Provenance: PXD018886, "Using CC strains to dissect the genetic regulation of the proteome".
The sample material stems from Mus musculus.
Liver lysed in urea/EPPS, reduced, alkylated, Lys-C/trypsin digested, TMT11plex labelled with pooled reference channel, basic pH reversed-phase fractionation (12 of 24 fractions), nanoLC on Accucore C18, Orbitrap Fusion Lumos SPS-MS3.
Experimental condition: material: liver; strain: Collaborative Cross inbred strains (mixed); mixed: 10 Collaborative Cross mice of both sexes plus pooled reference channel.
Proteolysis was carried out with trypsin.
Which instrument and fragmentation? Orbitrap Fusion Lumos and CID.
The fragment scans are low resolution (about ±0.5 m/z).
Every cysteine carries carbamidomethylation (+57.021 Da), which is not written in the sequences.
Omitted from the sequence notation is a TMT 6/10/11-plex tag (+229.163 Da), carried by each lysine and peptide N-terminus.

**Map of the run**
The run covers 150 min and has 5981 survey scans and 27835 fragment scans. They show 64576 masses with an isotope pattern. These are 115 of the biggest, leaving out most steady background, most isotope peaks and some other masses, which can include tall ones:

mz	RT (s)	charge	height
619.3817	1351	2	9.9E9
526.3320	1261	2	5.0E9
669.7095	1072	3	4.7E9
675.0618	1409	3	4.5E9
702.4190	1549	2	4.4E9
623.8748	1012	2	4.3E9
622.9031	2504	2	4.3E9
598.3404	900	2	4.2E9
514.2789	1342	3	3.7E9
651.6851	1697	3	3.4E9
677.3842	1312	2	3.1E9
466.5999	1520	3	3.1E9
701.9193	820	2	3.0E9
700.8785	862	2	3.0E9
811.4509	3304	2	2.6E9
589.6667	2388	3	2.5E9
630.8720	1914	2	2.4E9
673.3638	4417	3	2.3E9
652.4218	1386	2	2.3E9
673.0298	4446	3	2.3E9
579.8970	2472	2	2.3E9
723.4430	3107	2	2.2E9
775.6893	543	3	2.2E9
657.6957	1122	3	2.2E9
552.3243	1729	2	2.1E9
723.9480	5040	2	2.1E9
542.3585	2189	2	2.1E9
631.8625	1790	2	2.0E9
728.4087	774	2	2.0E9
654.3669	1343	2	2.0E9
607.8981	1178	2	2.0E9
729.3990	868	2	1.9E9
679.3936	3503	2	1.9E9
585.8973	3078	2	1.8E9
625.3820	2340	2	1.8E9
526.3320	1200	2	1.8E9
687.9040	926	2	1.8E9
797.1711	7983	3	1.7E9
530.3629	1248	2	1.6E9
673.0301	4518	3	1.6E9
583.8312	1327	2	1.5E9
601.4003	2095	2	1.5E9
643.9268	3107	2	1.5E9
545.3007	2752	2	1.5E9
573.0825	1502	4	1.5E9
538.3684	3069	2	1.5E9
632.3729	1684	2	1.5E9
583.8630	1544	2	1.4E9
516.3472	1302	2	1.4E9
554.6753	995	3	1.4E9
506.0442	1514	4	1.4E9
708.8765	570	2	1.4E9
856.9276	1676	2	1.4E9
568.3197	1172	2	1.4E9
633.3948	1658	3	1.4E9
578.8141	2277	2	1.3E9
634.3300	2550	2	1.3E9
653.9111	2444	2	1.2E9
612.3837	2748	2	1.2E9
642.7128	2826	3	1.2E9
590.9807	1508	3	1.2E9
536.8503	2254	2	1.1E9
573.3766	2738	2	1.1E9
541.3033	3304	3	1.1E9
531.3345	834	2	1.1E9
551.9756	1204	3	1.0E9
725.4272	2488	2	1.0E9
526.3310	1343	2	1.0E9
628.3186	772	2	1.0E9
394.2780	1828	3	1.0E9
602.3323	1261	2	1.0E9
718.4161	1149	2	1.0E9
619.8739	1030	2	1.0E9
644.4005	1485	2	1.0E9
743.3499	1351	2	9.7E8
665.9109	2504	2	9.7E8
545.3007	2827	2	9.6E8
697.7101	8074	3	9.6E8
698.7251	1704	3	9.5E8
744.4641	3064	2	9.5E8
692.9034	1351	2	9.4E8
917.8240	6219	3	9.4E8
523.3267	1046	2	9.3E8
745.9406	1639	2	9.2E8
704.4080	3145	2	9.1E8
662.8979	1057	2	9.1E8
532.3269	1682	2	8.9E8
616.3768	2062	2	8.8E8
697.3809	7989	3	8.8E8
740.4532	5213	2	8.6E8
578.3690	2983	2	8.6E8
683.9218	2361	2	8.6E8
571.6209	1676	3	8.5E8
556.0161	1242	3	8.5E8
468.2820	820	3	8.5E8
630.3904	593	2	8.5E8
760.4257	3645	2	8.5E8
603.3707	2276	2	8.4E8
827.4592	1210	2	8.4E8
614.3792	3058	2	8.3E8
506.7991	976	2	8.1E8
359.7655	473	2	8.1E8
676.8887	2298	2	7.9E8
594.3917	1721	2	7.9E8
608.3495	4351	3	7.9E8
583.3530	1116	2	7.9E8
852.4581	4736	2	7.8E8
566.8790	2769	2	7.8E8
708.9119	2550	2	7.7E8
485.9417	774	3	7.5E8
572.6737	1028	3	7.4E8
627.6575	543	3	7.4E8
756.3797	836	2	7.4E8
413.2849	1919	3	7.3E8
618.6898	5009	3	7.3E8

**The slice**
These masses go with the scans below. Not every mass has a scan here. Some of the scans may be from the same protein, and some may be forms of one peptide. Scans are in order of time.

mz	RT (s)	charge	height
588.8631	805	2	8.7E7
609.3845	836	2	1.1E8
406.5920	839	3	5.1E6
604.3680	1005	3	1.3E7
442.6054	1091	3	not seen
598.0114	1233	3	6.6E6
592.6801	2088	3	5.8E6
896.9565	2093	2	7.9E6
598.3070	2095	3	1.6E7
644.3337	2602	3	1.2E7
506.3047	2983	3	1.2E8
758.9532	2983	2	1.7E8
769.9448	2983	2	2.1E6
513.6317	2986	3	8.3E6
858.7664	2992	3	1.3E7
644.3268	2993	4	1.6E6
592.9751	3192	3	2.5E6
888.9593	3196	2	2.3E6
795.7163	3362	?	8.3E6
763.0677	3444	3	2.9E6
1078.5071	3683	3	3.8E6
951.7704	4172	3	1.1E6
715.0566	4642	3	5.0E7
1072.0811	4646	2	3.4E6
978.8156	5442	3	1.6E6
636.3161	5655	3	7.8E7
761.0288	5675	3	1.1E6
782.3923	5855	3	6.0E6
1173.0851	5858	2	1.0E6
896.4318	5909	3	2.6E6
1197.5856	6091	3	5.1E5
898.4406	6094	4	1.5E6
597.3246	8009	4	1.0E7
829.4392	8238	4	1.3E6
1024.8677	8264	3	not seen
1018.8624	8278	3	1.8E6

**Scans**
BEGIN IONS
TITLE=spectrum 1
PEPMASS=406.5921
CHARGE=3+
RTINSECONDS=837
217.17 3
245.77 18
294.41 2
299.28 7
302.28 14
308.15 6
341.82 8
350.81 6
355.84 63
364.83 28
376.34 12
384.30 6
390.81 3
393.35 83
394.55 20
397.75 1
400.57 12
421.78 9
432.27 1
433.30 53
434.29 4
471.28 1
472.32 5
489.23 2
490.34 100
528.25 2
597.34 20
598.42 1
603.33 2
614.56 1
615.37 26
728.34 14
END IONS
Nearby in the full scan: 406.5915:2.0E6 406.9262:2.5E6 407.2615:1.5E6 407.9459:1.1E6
Fragment ions: y1 +K at 376.34, y2 +G at 433.30, y2^2 at 217.17, y3 +G at 490.34, y3^2 at 245.77, y4^2 +L at 302.28, b2 +IQ at 471.28, b4 +GS at 615.37, b4^2 at 308.15, b5 +L at 728.34, b5^2 at 364.83, b6^2 +G at 393.35, b7^2 +G at 421.78, y3-H2O at 472.32, b4-H2O at 597.34, b4-H2O^2 at 299.28, b5-H2O^2 at 355.84, b6-H2O^2 at 384.30, prec-H2O^3 at 400.57, y2 M+1 at 434.29, b4-H2O M+1 at 598.42
Leading candidate: IQGSLGGK
Probability: 0.99
Could also be: nothing close
Source protein: Long-chain-fatty-acid--CoA ligase 5 (Acsl5, Q8JZR0)

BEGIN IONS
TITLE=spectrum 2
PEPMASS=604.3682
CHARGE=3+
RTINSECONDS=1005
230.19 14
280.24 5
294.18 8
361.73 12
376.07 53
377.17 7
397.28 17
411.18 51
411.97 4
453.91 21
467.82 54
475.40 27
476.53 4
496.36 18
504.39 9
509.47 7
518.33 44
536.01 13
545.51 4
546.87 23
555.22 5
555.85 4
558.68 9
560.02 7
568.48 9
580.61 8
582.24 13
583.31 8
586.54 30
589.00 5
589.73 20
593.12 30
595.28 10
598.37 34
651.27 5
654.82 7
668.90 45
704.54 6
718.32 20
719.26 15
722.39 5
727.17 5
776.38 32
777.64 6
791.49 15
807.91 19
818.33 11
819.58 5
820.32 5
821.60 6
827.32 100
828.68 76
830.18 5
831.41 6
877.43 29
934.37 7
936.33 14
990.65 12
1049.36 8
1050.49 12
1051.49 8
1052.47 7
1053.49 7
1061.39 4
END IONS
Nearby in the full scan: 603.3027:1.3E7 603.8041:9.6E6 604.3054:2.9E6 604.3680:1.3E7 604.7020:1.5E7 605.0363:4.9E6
Fragment ions: y1 +K at 376.07, y2 +V at 475.40, y5 +GDE at 776.38, y6 +T at 877.43, y7 +L at 990.65, y8 +A at 1061.39, b3 +KYA at 821.60, b3^2 at 411.18, b4 +L at 934.37, b4^2 at 467.82, b5^2 +T at 518.33, b6^2 +G at 546.87, b8^2 +DE at 668.90, b9^2 +V at 718.32, b7-H2O^2 at 595.28, a2 at 722.39, prec-H2O^3 at 598.37, y1 M+1 at 377.17, y2 M+1 at 476.53
Leading candidate: KYALTGDEVK
Probability: 0.99
Could also be: nothing close
Source protein: Small ribosomal subunit protein eS4 (Rps4x, P62702)

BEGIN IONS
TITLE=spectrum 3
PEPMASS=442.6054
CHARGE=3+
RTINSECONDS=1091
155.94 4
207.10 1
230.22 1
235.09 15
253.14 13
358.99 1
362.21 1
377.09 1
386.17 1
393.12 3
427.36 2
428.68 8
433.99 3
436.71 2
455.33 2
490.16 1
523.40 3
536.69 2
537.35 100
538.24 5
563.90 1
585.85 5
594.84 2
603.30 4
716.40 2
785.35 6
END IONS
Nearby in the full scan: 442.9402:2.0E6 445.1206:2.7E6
Fragment ions: y1 +H at 155.94, y2 +P at 253.14, b3 +EML at 603.30, b4 +L at 716.40, b5^2 +K at 537.35, b6^2 +P at 585.85, y2-H2O at 235.09
Leading candidate: EMLLKPH
Probability: 0.99
Could also be: nothing close
Source protein: Glycerate kinase (Glyctk, A0A0R4J1H2)

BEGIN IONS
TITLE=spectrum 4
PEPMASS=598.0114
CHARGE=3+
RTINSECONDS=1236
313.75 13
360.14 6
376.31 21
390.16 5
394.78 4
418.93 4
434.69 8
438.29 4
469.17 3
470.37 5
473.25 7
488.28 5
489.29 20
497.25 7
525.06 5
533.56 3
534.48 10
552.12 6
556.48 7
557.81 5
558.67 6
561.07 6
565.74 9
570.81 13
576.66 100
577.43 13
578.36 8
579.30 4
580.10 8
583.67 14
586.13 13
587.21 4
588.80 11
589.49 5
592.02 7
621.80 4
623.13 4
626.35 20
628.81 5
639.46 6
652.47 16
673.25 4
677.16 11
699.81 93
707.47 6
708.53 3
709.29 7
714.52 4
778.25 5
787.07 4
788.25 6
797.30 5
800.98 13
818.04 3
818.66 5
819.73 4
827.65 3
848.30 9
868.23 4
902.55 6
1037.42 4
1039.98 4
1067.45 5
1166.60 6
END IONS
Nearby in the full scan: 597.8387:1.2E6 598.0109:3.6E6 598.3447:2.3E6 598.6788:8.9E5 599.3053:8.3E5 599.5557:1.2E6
Fragment ions: y1 +K at 376.31, y2 +L at 489.29, y3 +H at 626.35, y3^2 at 313.75, y8^2 at 580.10, b5 at 797.30, b6^2 +A at 434.69, b7^2 +A at 470.37, b8 +Q at 1067.45, b8^2 at 534.48, b9 +V at 1166.60, b9^2 at 583.67, b10^2 +H at 652.47, y4-H2O at 707.47
Leading candidate: M[+15.9949]GVTYAAQVHLK
Probability: 0.99
Could also be: nothing close
Source protein: Sarcosine dehydrogenase, mitochondrial (Sardh, Q99LB7)

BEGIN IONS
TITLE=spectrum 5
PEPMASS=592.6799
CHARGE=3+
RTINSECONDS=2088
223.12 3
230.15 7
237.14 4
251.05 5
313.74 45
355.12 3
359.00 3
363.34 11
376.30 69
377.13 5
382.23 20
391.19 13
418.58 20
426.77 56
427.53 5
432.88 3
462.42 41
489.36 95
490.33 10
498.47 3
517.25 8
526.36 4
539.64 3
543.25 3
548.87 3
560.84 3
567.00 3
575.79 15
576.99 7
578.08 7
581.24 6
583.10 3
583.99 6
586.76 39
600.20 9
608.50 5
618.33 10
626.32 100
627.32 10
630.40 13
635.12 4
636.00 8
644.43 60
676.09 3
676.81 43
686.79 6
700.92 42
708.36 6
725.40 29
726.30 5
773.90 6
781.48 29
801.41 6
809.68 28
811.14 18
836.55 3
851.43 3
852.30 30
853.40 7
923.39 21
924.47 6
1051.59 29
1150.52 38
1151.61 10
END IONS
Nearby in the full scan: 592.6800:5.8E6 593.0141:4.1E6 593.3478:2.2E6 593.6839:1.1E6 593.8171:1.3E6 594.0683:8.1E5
Against scan 4, this peptide measures about 15.99 Da lighter. The peaks in common include that scan's y1, y2, y3 and y3^2. Moved by the same mass, divided by the ion's charge: scan 4's b5 to 781.48, b6^2 to 426.77, b7^2 to 462.42, b8 to 1051.59, b8^2 to 526.36.
Fragment ions: y1 +K at 376.30, y2 +L at 489.36, y3 +H at 626.32, y3^2 at 313.74, y4 +V at 725.40, y4^2 at 363.34, y7^2 +AAQ at 498.47, y9^2 +TY at 630.40, b3 +MGV at 517.25, b4 +T at 618.33, b5 +Y at 781.48, b5^2 at 391.19, b6 +A at 852.30, b6^2 at 426.77, b7 +A at 923.39, b7^2 at 462.42, b8 +Q at 1051.59, b8^2 at 526.36, b9 +V at 1150.52, b9^2 at 575.79, b10^2 +H at 644.43, b11^2 +L at 700.92, y5-NH3 at 836.55, b4-H2O at 600.20, prec-H2O^3 at 586.76, y1 M+1 at 377.13, y2 M+1 at 490.33, y3 M+1 at 627.32, y4 M+1 at 726.30, b9 M+1 at 1151.61
Leading candidate: MGVTYAAQVHLK
Probability: 0.99
Could also be: nothing close
Source protein: Sarcosine dehydrogenase, mitochondrial (Sardh, Q99LB7)

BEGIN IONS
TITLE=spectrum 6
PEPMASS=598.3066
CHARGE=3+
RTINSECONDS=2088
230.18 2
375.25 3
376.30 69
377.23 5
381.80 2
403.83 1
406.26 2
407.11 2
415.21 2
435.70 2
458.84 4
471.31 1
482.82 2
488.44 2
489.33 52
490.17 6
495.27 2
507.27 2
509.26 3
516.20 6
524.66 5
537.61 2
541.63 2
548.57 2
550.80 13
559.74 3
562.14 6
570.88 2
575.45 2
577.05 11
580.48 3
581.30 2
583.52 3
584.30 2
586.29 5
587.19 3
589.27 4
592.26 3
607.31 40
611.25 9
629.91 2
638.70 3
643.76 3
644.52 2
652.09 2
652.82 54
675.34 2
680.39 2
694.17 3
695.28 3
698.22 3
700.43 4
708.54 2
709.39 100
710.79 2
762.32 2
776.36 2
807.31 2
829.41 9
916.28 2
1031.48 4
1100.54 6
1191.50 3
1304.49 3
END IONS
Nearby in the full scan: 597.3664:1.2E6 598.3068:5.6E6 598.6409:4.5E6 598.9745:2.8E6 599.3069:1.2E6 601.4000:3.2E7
Fragment ions: y1 +K at 376.30, y2 +I at 489.33, b1 +M[+15.9949] at 377.23, b3 +YA at 611.25, b4 +S at 698.22, b5 +M at 829.41, b6^2 +S at 458.84, b7 +D at 1031.48, b7^2 at 516.20, b8 +C at 1191.50, b9 +L at 1304.49, b9^2 at 652.82, b9-H2O^2 at 643.76, y2 M+1 at 490.17
Leading candidate: M[+15.9949]YASMSDCLIK
Probability: 0.99
Could also be: nothing close
Source protein: Mitochondrial glutamate carrier 1 (Slc25a22, Q9D6M3)

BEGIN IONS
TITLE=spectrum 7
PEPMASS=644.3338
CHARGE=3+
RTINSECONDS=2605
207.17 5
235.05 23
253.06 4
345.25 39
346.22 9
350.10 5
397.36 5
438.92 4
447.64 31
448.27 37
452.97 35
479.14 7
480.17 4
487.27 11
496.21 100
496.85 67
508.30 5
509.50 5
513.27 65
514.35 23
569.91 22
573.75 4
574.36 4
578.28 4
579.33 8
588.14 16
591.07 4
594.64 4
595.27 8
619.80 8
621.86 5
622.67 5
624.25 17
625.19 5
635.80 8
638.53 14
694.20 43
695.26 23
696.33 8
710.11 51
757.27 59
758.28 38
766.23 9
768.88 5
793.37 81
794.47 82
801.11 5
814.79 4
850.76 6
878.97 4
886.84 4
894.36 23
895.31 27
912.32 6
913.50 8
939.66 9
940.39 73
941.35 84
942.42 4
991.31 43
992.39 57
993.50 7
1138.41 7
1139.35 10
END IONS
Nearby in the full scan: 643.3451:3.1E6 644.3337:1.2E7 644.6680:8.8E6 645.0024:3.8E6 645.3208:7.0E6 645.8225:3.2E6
Fragment ions: y5 at 513.27, y7 +DE at 757.27, y8 +H at 894.36, y8^2 at 447.64, y9 +P at 991.31, y9^2 at 496.21, y10 +F at 1138.41, y10^2 at 569.91, y11^2 +V at 619.80, b1 +N[+0.9840] at 345.25, b2 +Y at 508.30, b3 +S at 595.27, b4 +V at 694.20, b5 +V at 793.37, b6 +F at 940.39, b8^2 +PH at 588.14, b10^2 +DE at 710.11, b12^2 +PL at 814.79, b14^2 +AG at 878.97, y6-H2O at 624.25, y9-H2O^2 at 487.27, prec-H2O^3 at 638.53, y5 M+1 at 514.35, y6-H2O M+1 at 625.19, b4 M+1 at 695.26
Leading candidate: N[+0.9840]YSVVFPHDEPLAGR
Probability: 0.98
Could also be: nothing close
Source protein: Sarcosine dehydrogenase, mitochondrial (Sardh, Q99LB7)

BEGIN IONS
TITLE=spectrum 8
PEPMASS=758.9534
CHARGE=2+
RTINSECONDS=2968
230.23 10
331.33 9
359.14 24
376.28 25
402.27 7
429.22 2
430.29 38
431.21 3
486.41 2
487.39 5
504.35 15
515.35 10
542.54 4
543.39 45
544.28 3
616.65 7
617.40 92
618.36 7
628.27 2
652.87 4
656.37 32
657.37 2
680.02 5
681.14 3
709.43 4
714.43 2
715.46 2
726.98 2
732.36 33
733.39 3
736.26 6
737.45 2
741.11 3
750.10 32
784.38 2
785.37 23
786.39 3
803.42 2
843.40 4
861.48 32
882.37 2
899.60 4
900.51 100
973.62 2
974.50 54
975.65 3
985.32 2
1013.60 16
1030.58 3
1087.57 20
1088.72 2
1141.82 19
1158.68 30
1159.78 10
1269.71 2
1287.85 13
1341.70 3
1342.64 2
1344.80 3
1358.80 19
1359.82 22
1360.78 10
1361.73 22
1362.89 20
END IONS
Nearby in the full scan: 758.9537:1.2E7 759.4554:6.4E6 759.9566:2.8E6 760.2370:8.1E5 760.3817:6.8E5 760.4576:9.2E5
Fragment ions: y1 +K at 376.28, y2 +Q at 504.35, y3 +L at 617.40, y4 +D at 732.36, y5 +E at 861.48, y6 +L at 974.50, y7 +I at 1087.57, y8 +A at 1158.68, b1 +E at 359.14, b2 +A at 430.29, b3 +I at 543.39, b4 +L at 656.37, b5 +E at 785.37, b6 +D at 900.51, b7 +L at 1013.60, y2-H2O at 486.41, y2-NH3 at 487.39, y4-H2O at 714.43, y4-NH3 at 715.46, y5-H2O at 843.40, b6-H2O at 882.37, a1 at 331.33, a2 at 402.27, a3 at 515.35, prec-H2O^2 at 750.10, y3 M+1 at 618.36, b4 M+1 at 657.37, y4 M+1 at 733.39, b5 M+1 at 786.39, y6 M+1 at 975.65, y7 M+1 at 1088.72, y8 M+1 at 1159.78
Leading candidate: EAILEDLQK
Probability: 0.99
Could also be: nothing close
Source protein: Long-chain-fatty-acid--CoA ligase 5 (Acsl5, Q8JZR0)

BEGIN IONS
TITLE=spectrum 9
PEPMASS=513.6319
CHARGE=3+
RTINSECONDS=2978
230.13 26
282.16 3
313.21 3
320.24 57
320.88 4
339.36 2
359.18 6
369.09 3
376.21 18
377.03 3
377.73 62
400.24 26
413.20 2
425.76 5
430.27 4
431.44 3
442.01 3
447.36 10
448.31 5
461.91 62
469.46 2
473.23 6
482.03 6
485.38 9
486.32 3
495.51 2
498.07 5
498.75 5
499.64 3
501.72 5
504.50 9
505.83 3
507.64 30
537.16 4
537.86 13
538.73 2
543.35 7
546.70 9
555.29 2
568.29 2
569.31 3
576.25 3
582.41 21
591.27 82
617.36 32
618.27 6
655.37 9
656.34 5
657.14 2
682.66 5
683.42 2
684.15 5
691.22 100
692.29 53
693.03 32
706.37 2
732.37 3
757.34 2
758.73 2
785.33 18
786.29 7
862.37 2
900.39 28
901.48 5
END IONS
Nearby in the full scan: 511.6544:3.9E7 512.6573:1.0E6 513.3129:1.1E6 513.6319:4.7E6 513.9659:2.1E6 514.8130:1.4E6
Against scan 8, the neutral mass is about 21.98 Da heavier. Shared peaks include that scan's b2, b3, b5, y1, y2 and y3.
Fragment ions: y1 +K at 376.21, y2 +Q at 504.50, y3 +L at 617.36, y4^2 +D[+21.9819] at 377.73, y6^2 +LE at 498.75, y7^2 +I at 555.29, y8^2 +A at 591.27, b2 +EA at 430.27, b3 +I at 543.35, b5 +LE at 785.33, b6^2 +D[+21.9819] at 461.91, y7-H2O^2 or y7-NH3^2 at 546.70, prec-H2O^3 at 507.64, y1 M+1 at 377.03, y3 M+1 at 618.27, b5 M+1 at 786.29
Leading candidate: EAILEDLQK and a sodium ion in place of a proton (+21.982 Da), position not fixed by the fragments
Probability: 0.90
Could also be: nothing close
Source protein: Long-chain-fatty-acid--CoA ligase 5 (Acsl5, Q8JZR0)

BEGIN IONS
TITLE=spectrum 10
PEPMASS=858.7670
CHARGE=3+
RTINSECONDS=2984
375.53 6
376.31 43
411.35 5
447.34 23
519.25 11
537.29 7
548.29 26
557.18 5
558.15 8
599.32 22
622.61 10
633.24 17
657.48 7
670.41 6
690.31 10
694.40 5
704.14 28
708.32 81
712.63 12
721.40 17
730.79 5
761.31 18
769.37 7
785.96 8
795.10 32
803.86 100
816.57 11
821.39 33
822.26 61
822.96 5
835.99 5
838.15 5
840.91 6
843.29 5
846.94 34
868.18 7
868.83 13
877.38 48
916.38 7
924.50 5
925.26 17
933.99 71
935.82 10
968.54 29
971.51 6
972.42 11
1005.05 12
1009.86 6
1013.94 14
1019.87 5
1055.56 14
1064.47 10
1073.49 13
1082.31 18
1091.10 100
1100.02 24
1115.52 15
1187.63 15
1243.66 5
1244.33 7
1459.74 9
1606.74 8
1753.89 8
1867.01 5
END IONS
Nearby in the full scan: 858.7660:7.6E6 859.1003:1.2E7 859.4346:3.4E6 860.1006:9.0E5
Fragment ions: y1 +K at 376.31, y2 +A at 447.34, y3 +T at 548.29, y4 +C at 708.32, y5 +I at 821.39, y5^2 at 411.35, y6 +F at 968.54, y7 +F at 1115.52, y7^2 at 558.15, y8 +Q at 1243.66, y10^2 +GS at 694.40, y15^2 at 935.82, y16^2 +A at 971.51, b3 +SMA at 519.25, b4 +N at 633.24, b6 +AG at 761.31, b8 +PN at 972.42, b9 +T at 1073.49, b9^2 at 537.29, b10 +N at 1187.63, b13 +GSQ at 1459.74, b13^2 at 730.79, b14 +F at 1606.74, b14^2 at 803.86, b15 +F at 1753.89, b15^2 at 877.38, b16 +I at 1867.01, b16^2 at 933.99, b17^2 +C at 1013.94, b19^2 +TA at 1100.02, y4-H2O at 690.31, b12-H2O^2 at 657.48, b13-H2O^2 at 721.40, b14-H2O^2 at 795.10, b17-H2O^2 at 1005.05, b19-H2O^2 at 1091.10, b11^2 or y8^2 at 622.61, b15-H2O^2 or b15-NH3^2 at 868.83, b18^2 or y18^2 at 1064.47
Leading candidate: SMANAGPNTNGSQFFICTAK
Probability: 0.99
Could also be: nothing close
Source protein: Peptidyl-prolyl cis-trans isomerase A (Ppia, P17742)

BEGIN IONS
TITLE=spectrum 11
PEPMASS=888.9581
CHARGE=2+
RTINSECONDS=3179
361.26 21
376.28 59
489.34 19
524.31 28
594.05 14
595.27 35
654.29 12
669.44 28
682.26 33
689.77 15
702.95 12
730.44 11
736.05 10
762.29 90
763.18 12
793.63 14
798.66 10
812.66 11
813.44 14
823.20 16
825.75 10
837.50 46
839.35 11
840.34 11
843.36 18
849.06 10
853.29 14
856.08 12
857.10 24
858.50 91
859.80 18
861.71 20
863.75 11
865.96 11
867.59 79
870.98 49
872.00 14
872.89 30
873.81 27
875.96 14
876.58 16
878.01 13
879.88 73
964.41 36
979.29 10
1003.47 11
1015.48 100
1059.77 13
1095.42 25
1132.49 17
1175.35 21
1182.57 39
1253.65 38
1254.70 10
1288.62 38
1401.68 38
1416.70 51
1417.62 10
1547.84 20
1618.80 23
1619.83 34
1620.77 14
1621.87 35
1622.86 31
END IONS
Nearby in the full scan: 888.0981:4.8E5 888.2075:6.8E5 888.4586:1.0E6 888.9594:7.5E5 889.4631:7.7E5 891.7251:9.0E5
Against scan 6, this peptide measures about 16.00 Da lighter. Shared peaks include that scan's y1 and y2. Shifted by that mass: scan 6's b1 to 361.26, b3 to 595.27, b4 to 682.26, b5 to 813.44, b7 to 1015.48.
Fragment ions: y1 +K at 376.28, y2 +I at 489.34, y4 +CL at 762.29, y6 +SD at 964.41, y7 +M at 1095.42, y8 +S at 1182.57, y9 +A at 1253.65, y10 +Y at 1416.70, b1 +M at 361.26, b2 +Y at 524.31, b3 +A at 595.27, b4 +S at 682.26, b5 +M at 813.44, b7 +SD at 1015.48, b8 +C at 1175.35, b9 +L at 1288.62, b10 +I at 1401.68, a4 at 654.29, prec-H2O^2 at 879.88, y4 M+1 at 763.18, y9 M+1 at 1254.70, y10 M+1 at 1417.62
Leading candidate: MYASMSDCLIK
Probability: 0.99
Could also be: nothing close
Source protein: Mitochondrial glutamate carrier 1 (Slc25a22, Q9D6M3)

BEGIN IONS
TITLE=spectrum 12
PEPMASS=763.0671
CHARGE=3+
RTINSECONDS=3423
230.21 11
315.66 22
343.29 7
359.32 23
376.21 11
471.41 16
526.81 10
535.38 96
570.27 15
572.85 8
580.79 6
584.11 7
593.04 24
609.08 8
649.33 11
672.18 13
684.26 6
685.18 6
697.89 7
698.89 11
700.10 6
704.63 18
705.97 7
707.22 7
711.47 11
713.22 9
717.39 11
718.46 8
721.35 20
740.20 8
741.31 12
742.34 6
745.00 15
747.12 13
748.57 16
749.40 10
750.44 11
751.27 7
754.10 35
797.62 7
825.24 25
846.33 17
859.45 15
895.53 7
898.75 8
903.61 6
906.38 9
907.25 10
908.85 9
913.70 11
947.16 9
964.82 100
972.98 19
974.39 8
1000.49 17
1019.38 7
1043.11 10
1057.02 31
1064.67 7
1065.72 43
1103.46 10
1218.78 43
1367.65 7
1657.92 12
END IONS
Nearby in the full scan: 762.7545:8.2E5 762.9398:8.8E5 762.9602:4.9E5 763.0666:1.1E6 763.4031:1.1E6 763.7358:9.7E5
Fragment ions: y3 +ALR at 359.32, y5^2 +RD at 315.66, y9^2 at 535.38, y10^2 +D at 593.04, y13^2 +GAE at 721.35, y15^2 +FE at 859.45, y16^2 +V at 908.85, y17^2 +Q at 972.98, y17^3 at 649.33, b1 +I at 343.29, b2 +Q at 471.41, b3 +V at 570.27, b4 +F at 717.39, b5 +E at 846.33, b6 +G at 903.61, b7 +A at 974.39, b8 +E at 1103.46, b9 +D at 1218.78, b13 at 1657.92, b15^2 +RD at 964.82, b16^2 +A at 1000.49, b17^2 +L at 1057.02, y10-H2O^2 at 584.11, y12-NH3 at 1367.65, b14-H2O^2 at 898.75
Leading candidate: IQVFEGAEDNLPDRDALR
Probability: 0.99
Could also be: nothing close
Source protein: Glycerate kinase (Glyctk, A0A0R4J1H2)

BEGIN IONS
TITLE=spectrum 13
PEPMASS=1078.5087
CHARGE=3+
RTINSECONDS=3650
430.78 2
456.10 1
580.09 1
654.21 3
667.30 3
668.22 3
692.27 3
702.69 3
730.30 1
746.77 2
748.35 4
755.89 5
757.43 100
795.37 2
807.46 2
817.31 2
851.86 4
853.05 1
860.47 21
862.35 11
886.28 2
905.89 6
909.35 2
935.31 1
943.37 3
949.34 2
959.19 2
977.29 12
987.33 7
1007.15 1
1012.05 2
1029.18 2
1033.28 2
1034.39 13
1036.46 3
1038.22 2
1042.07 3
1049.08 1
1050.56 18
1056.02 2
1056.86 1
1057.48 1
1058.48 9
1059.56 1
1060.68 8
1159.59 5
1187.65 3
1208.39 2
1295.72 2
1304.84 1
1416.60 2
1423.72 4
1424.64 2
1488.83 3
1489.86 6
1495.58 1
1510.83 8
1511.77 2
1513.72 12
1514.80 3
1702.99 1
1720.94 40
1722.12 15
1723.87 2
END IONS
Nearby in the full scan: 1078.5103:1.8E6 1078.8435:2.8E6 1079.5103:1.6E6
Fragment ions: y7 at 860.47, y9 +PT at 1058.48, y10 +T at 1159.59, y12 +PC at 1416.60, y13 +P at 1513.72, y13^2 at 757.43, y15 +PL at 1723.87, y15^2 at 862.35, y16^2 +S at 905.89, b5 at 807.46, b7 +QT at 1036.46, b10 +SGD at 1295.72, b11 +Q at 1423.72, b12 +S at 1510.83, b12^2 at 755.89, b14 +PL at 1720.94, b17^2 +PPC at 1038.22, b20^2 +TPT at 1187.65, y13-H2O^2 at 748.35, y9 M+1 at 1059.56, b11 M+1 at 1424.64, b12 M+1 at 1511.77, y13 M+1 at 1514.80, b14 M+1 at 1722.12
Leading candidate: YSLVDQTSGDQSPLPPCTPTPPCAEMR
Probability: 0.99
Could also be: nothing close
Source protein: Tyrosine-protein phosphatase non-receptor type 11 (Ptpn11, P35235)

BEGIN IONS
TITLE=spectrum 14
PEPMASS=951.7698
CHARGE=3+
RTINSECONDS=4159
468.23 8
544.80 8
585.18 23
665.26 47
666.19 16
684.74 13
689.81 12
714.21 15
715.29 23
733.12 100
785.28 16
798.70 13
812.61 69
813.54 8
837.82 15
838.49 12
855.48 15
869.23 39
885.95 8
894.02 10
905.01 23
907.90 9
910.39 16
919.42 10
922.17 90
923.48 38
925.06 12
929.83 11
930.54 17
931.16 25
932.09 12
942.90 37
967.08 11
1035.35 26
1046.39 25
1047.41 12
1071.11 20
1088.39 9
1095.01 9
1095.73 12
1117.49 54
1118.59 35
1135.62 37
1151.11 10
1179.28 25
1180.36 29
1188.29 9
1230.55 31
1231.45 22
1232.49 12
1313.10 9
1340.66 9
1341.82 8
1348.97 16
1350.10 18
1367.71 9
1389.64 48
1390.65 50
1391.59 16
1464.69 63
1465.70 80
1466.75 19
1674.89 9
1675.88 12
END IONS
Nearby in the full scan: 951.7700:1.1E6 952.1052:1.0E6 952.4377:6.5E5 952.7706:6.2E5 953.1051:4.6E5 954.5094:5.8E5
Fragment ions: y4 at 585.18, y5 +E at 714.21, y6 +A at 785.28, y8 +NF at 1046.39, y9 +A at 1117.49, y10 +L at 1230.55, y11 +H at 1367.71, y11^2 at 684.74, y12 +P at 1464.69, y12^2 at 733.12, y14 +PL at 1674.89, y14^2 at 837.82, y18^2 at 1095.01, b3 +FCQ at 665.26, b9 at 1389.64, b11^2 +PH at 812.61, b12^2 +L at 869.23, b15^2 +ANF at 1035.35, b3 M+1 at 666.19, y8 M+1 at 1047.41, y9 M+1 at 1118.59, y10 M+1 at 1231.45, b9 M+1 at 1390.65
Leading candidate: FCQPCPCPLPHLANFAESCYR
Probability: 0.99
Could also be: nothing close
Source protein: Laminin subunit alpha-4 (Lama4, P97927)

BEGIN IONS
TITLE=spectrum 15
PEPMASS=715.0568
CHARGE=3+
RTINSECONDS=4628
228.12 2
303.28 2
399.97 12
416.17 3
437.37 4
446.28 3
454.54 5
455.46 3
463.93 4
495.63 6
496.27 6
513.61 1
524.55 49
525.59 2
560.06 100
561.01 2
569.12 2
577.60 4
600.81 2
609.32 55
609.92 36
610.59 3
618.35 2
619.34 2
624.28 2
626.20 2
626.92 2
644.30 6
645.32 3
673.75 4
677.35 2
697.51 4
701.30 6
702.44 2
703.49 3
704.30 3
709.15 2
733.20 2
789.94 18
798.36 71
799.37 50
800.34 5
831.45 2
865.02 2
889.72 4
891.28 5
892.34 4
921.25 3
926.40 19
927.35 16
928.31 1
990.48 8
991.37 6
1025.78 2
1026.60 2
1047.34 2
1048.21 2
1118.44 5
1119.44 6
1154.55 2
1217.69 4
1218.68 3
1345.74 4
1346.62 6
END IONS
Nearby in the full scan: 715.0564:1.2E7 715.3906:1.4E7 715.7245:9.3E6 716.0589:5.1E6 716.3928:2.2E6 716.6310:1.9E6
Fragment ions: y3 +LQR at 416.17, y5 +PM at 644.30, y6 +G at 701.30, y7 +P at 798.36, y7^2 at 399.97, y8 +Q at 926.40, b3 +QLF at 618.35, b6 +DSA at 891.28, b7 +V at 990.48, b8^2 +G at 524.55, b9 +A at 1118.44, b9^2 at 560.06, b10 +V at 1217.69, b10^2 at 609.32, b11 +Q at 1345.74, b14-H2O^2 at 789.94, y5 M+1 at 645.32, y6 M+1 at 702.44, b7 M+1 at 991.37, b10 M+1 at 1218.68
Leading candidate: QLFDSAVGAVQPGPMLQR
Probability: 0.99
Could also be: nothing close
Source protein: Glycerate kinase (Glyctk, A0A0R4J1H2)

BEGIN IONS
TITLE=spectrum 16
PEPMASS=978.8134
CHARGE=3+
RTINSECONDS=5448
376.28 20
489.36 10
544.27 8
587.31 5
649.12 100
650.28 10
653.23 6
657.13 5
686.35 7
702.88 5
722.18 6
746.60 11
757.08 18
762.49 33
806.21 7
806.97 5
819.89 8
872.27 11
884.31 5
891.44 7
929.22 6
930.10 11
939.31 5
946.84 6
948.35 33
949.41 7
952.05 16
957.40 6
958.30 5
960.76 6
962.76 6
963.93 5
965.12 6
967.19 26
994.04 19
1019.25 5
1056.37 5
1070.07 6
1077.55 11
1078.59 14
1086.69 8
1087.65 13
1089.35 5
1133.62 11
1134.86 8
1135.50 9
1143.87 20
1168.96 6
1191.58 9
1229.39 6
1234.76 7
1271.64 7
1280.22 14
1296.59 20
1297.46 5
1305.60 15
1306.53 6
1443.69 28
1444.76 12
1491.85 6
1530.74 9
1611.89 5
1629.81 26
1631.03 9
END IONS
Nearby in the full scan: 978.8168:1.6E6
Fragment ions: y1 +K at 376.28, y2 +I at 489.36, y4 +IC at 762.49, y5 +E at 891.44, y6 +G at 948.35, y7 +E at 1077.55, y8 +N at 1191.58, y9 +N at 1305.60, y10^2 +V at 702.88, y11 +S at 1491.85, y11^2 at 746.60, y12^2 +F at 819.89, b3 +LED at 587.31, b4 +V at 686.35, b8 at 1133.62, b9^2 +Y at 649.12, b10 +F at 1443.69, b11 +S at 1530.74, b12 +V at 1629.81, b15^2 +NNE at 994.04, b18^2 +GEI at 1143.87, b20^2 +CI at 1280.22, b11-H2O^2 at 757.08, b13^2 or b6 at 872.27, b9 or y20^2 at 1296.59, y6 M+1 at 949.41, y9 M+1 at 1306.53, b10 M+1 at 1444.76
Leading candidate: LEDVADM[+15.9949]NYFSVNNEGEICIK
Probability: 0.99
Could also be: nothing close
Source protein: Long-chain-fatty-acid--CoA ligase 5 (Acsl5, Q8JZR0)

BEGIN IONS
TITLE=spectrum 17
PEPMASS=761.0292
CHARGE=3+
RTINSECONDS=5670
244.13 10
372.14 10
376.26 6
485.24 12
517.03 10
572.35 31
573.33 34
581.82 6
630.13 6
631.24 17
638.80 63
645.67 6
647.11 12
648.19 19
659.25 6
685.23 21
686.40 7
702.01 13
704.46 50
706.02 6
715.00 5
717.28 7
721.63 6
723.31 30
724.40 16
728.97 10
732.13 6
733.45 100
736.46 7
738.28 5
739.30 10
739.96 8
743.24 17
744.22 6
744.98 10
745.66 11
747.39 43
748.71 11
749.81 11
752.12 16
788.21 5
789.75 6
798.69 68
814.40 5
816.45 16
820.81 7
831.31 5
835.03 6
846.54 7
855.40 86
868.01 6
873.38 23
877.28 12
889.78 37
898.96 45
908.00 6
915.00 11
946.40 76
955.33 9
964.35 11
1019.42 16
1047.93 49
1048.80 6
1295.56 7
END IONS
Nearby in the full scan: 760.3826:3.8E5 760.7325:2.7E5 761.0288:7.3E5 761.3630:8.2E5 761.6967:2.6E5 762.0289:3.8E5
Fragment ions: y3 +GPA at 244.13, y4 +Q at 372.14, y5 +I at 485.24, y6 +S at 572.35, y7 +L at 685.23, y8 +M at 816.45, y9 +G at 873.38, b3 +CQL at 631.24, b5 +MD at 877.28, b6 +S at 964.35, b9 +SED at 1295.56, b9^2 at 648.19, b10^2 +L at 704.46, b11^2 +G at 733.45, b12^2 +M at 798.69, b13^2 +L at 855.40, b14^2 +S at 898.96, b15^2 +I at 955.33, b16^2 +Q at 1019.42, b17^2 +G at 1047.93, b12-H2O^2 at 789.75, b13-H2O^2 at 846.54, b14-H2O^2 at 889.78, b15-H2O^2 or b6-H2O at 946.40, y7 M+1 at 686.40
Leading candidate: CQLMDSSEDLGMLSIQGPA
Probability: 0.99
Could also be: nothing close
Source protein: Sarcosine dehydrogenase, mitochondrial (Sardh, Q99LB7)

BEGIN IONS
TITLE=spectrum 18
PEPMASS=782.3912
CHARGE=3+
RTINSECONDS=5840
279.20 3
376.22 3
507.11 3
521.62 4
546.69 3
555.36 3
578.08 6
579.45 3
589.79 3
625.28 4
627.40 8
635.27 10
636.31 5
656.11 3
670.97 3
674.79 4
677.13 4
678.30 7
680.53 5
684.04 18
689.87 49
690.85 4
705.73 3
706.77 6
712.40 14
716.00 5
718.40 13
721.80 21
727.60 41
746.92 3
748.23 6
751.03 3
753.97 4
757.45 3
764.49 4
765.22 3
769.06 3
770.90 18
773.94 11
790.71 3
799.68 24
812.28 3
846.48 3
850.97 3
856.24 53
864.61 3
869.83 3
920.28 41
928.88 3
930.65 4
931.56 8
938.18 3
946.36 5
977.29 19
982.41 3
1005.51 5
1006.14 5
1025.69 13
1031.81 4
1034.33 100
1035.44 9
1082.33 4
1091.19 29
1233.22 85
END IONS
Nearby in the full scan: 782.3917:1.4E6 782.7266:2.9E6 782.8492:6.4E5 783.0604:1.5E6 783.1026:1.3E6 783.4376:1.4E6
Fragment ions: y2 +LF at 279.20, y5 +NGG at 507.11, y6 +Q at 635.27, y14^2 at 751.03, b6 at 946.36, b9^2 +GLH at 627.40, b12^2 +TGW at 799.68, b13^2 +I at 856.24, b14^2 +Q at 920.28, b15^2 +N at 977.29, b16^2 +G at 1005.51, b17^2 +G at 1034.33, y6 M+1 at 636.31
Leading candidate: DLEEETGLHTGWIQNGGLF
Probability: 0.99
Could also be: nothing close
Source protein: Sarcosine dehydrogenase, mitochondrial (Sardh, Q99LB7)

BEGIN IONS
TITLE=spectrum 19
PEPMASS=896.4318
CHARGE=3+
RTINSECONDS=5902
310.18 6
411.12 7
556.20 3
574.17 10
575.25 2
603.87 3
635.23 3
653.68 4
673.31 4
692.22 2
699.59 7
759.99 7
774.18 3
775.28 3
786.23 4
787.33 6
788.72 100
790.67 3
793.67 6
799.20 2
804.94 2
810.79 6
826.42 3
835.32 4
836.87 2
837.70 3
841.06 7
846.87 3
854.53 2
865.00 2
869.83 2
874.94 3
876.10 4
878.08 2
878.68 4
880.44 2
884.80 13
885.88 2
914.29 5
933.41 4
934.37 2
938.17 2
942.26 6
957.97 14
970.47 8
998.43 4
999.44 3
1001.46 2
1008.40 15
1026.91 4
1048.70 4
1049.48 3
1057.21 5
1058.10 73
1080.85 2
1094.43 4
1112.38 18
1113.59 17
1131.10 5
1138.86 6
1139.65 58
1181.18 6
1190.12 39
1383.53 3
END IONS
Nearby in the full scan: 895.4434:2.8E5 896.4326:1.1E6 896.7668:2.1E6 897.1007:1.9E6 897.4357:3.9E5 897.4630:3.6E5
Fragment ions: y2 +CM at 310.18, y3 +T at 411.12, y4 +Y at 574.17, y6 +TV at 774.18, y10 at 1112.38, y16^2 at 878.08, b6 at 933.41, b12^2 at 788.72, b13^2 +P at 836.87, b16^2 +PGS at 957.97, y4-H2O at 556.20, y10-H2O at 1094.43, y18^2 or b17^2 at 1008.40, y4 M+1 at 575.25, b6 M+1 at 934.37
Leading candidate: AADWLFSADVNRPPGSTVYTCM
Probability: 0.99
Could also be: nothing close
Source protein: Sarcosine dehydrogenase, mitochondrial (Sardh, Q99LB7)

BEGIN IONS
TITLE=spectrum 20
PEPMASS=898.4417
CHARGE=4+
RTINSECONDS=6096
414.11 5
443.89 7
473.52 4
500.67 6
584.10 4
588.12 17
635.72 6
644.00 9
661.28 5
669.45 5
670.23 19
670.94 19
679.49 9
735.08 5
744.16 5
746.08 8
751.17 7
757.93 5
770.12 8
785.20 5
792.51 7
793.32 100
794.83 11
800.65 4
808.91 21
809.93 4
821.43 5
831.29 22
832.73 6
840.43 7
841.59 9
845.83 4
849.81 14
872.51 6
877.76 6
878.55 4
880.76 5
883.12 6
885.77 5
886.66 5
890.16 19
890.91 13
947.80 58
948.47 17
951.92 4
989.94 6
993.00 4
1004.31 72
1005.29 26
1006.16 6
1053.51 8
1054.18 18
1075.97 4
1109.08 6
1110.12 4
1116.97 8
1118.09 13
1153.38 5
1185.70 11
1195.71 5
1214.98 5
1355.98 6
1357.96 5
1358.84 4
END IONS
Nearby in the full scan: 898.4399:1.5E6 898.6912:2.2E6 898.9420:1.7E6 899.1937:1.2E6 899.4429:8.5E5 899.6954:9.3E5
Fragment ions: y13^2 at 890.16, y14^2 +D at 947.80, y15^2 +L at 1004.31, y16^2 +V at 1053.51, y18^2 +AQ at 1153.38, b5 at 831.29, b8 +PQE at 1185.70, b9^2 +T at 644.00, b10 +A at 1357.96, b10^2 at 679.49, b12^2 +QV at 793.32, b13^2 +L at 849.81, b10 M+1 at 1358.84
Leading candidate: PGWFNPQETAQVLDYDYYGAYGNQAHK
Probability: 0.99
Could also be: nothing close
Source protein: Sarcosine dehydrogenase, mitochondrial (Sardh, Q99LB7)

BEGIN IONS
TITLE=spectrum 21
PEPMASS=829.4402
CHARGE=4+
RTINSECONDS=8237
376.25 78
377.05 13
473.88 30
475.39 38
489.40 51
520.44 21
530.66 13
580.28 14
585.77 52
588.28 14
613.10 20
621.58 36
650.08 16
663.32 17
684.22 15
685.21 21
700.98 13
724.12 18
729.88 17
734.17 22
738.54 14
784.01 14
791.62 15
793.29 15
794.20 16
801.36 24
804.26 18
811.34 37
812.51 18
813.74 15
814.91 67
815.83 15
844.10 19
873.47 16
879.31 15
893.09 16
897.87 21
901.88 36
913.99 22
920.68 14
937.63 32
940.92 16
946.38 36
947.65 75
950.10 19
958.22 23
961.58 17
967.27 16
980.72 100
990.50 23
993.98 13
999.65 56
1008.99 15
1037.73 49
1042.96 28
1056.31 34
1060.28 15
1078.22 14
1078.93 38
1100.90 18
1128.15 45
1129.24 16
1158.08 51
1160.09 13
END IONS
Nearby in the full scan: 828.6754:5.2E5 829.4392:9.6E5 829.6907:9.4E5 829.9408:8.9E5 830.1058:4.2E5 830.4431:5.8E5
Fragment ions: y1 +K at 376.25, y2 +V at 475.39, y6 at 946.38, y6^2 at 473.88, y11^2 at 700.98, y15^2 at 844.10, y16^2 +A at 879.31, y18^2 +CV at 1008.99, y19^2 +G at 1037.73, b17^2 at 958.22, b19^2 +AV at 1042.96, b20^2 +A at 1078.93, b21^2 +V at 1128.15, y1 M+1 at 377.05
Leading candidate: SPFYVSFLAGCVAGSAAAVAVNPCDVVK
Probability: 0.90
Could also be: nothing close
Source protein: Mitochondrial glutamate carrier 1 (Slc25a22, Q9D6M3)

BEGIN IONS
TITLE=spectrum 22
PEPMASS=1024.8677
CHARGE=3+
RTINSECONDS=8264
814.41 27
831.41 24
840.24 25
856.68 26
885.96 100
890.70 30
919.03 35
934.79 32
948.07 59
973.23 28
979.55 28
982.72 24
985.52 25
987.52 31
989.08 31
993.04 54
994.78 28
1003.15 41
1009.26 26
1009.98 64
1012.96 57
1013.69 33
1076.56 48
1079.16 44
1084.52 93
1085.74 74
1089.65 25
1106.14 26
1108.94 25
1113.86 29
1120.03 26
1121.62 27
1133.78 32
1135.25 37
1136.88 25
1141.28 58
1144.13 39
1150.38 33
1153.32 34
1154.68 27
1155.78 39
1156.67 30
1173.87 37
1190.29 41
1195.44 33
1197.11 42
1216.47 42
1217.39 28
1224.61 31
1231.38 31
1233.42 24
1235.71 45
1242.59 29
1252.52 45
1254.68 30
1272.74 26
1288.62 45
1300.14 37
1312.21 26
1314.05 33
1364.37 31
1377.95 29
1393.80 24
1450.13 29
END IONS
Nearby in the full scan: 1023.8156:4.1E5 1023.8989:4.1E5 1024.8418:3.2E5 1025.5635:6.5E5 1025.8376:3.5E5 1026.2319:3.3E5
Fragment ions: y7 at 840.24, y8 +F at 987.52, y9 +P at 1084.52, b5 at 814.41, b14^2 at 885.96, b24^2 at 1450.13
Leading candidate: DILQDVLDADLSNEAFPFSTHQLVR
Probability: 0.90
Could also be: nothing close
Source protein: Sarcosine dehydrogenase, mitochondrial (Sardh, Q99LB7)

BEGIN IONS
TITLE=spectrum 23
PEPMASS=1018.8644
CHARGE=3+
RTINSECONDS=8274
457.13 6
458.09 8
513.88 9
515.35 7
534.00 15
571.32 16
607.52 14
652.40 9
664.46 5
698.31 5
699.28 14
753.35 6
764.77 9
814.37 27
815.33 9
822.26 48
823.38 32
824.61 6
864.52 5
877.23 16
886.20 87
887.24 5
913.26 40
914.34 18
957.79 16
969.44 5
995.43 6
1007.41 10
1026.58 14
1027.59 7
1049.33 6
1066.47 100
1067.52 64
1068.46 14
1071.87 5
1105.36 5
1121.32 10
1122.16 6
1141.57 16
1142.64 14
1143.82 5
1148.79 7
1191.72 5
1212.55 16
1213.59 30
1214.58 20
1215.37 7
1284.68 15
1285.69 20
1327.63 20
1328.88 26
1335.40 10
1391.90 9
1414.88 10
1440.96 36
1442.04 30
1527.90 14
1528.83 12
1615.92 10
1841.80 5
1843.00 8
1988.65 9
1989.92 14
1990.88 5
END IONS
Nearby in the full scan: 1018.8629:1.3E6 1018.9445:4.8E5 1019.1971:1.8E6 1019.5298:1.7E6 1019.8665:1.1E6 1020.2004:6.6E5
Relative to scan 22, this peptide measures about 18.01 Da lighter. Shared peaks include that scan's b5 and b14^2. Shifted by that mass, divided by the ion's charge: that scan's b24^2 to 1440.96, y7 to 822.26, y8 to 969.44, y9 to 1066.47.
Fragment ions: y4 at 515.35, y5 +H at 652.40, y6 +T at 753.35, y7 +S[-18.0106] at 822.26, y8 +F at 969.44, y9 +P at 1066.47, y9^2 at 534.00, y10 +F at 1213.59, y10^2 at 607.52, y11 +A at 1284.68, y15^2 at 864.52, y16 +D at 1843.00, y17^2 +A at 957.79, y19^2 +LD at 1071.87, y20^2 +V at 1121.32, b2 +DI at 458.09, b3 +L at 571.32, b4 +Q at 699.28, b5 +D at 814.37, b7 +VL at 1026.58, b7^2 at 513.88, b8 +D at 1141.57, b9 +A at 1212.55, b10 +D at 1327.63, b10^2 at 664.46, b14^2 at 886.20, b15 +A at 1841.80, b16^2 +F at 995.43, b24^2 at 1440.96, y12-H2O^2 at 698.31, y13^2 or b12^2 at 764.77, b6 or y16-H2O^2 at 913.26, b12 or y13 at 1527.90, b5 M+1 at 815.33, y7 M+1 at 823.38, b7 M+1 at 1027.59, y9 M+1 at 1067.52, b8 M+1 at 1142.64, y10 M+1 at 1214.58
Leading candidate: DILQDVLDADLSNEAFPFS[-18.0106]THQLVR
Probability: 0.80
Could also be: DILQDVLDADLSNEAFPFST[-18.0106]HQLVR (0.05)
Positional isomers that this scan does not fully resolve.
Source protein: Sarcosine dehydrogenase, mitochondrial (Sardh, Q99LB7)

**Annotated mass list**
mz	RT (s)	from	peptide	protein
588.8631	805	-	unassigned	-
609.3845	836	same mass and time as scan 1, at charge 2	IQGSLGGK	Acsl5
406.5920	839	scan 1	IQGSLGGK	Acsl5
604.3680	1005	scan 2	KYALTGDEVK	Rps4x
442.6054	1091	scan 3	EMLLKPH	Glyctk
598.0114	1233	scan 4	M[+15.9949]GVTYAAQVHLK	Sardh
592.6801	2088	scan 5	MGVTYAAQVHLK	Sardh
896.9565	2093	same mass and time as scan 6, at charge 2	M[+15.9949]YASMSDCLIK	Slc25a22
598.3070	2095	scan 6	M[+15.9949]YASMSDCLIK	Slc25a22
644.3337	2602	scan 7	N[+0.9840]YSVVFPHDEPLAGR	Sardh
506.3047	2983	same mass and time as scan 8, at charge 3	EAILEDLQK	Acsl5
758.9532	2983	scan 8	EAILEDLQK	Acsl5
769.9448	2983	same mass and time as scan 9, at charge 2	EAILEDLQK and a sodium ion in place of a proton (+21.982 Da), position not fixed by the fragments	Acsl5
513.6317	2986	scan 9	EAILEDLQK with a sodium ion in place of a proton (+21.982 Da) (unlocalised)	Acsl5
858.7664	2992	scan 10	SMANAGPNTNGSQFFICTAK	Ppia
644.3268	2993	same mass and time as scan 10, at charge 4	SMANAGPNTNGSQFFICTAK	Ppia
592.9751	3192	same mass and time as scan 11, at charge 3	MYASMSDCLIK	Slc25a22
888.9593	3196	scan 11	MYASMSDCLIK	Slc25a22
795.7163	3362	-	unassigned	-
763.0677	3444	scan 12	IQVFEGAEDNLPDRDALR	Glyctk
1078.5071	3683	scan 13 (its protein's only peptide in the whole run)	YSLVDQTSGDQSPLPPCTPTPPCAEMR	Ptpn11 (rests on one peptide)
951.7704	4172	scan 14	FCQPCPCPLPHLANFAESCYR	Lama4
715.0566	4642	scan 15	QLFDSAVGAVQPGPMLQR	Glyctk
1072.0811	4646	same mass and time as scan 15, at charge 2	QLFDSAVGAVQPGPMLQR	Glyctk
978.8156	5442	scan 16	LEDVADM[+15.9949]NYFSVNNEGEICIK	Acsl5
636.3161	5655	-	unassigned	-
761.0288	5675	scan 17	CQLMDSSEDLGMLSIQGPA	Sardh
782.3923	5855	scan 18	DLEEETGLHTGWIQNGGLF	Sardh
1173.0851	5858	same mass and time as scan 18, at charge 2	DLEEETGLHTGWIQNGGLF	Sardh
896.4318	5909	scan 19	AADWLFSADVNRPPGSTVYTCM	Sardh
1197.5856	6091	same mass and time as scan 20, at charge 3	PGWFNPQETAQVLDYDYYGAYGNQAHK	Sardh
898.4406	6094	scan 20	PGWFNPQETAQVLDYDYYGAYGNQAHK	Sardh
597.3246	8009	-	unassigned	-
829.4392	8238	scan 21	SPFYVSFLAGCVAGSAAAVAVNPCDVVK	Slc25a22
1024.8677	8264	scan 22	DILQDVLDADLSNEAFPFSTHQLVR	Sardh
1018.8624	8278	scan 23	DILQDVLDADLSNEAFPFS[-18.0106]THQLVR (site uncertain)	Sardh

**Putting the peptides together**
- Scans 1, 8, 9 and 16: 3 peptides of Long-chain-fatty-acid--CoA ligase 5 (Acsl5, Q8JZR0). These scans cover residues 405-412, 476-496 and 617-625 of its 683 residues.
- Scans 3, 12 and 15: 3 peptides of Glycerate kinase (Glyctk, A0A0R4J1H2). These scans cover residues 40-57, 127-133 and 136-153 of its 523 residues.
- Scans 4, 5, 7, 17, 18, 19, 20, 22 and 23: 7 peptides of Sarcosine dehydrogenase, mitochondrial (Sardh, Q99LB7). These scans cover residues 137-155, 468-482, 509-535, 590-611, 672-690, 693-717 and 894-905 of its 919 residues.
- Scans 6, 11 and 21: 2 peptides of Mitochondrial glutamate carrier 1 (Slc25a22, Q9D6M3). These scans cover residues 45-55 and 223-250 of its 323 residues.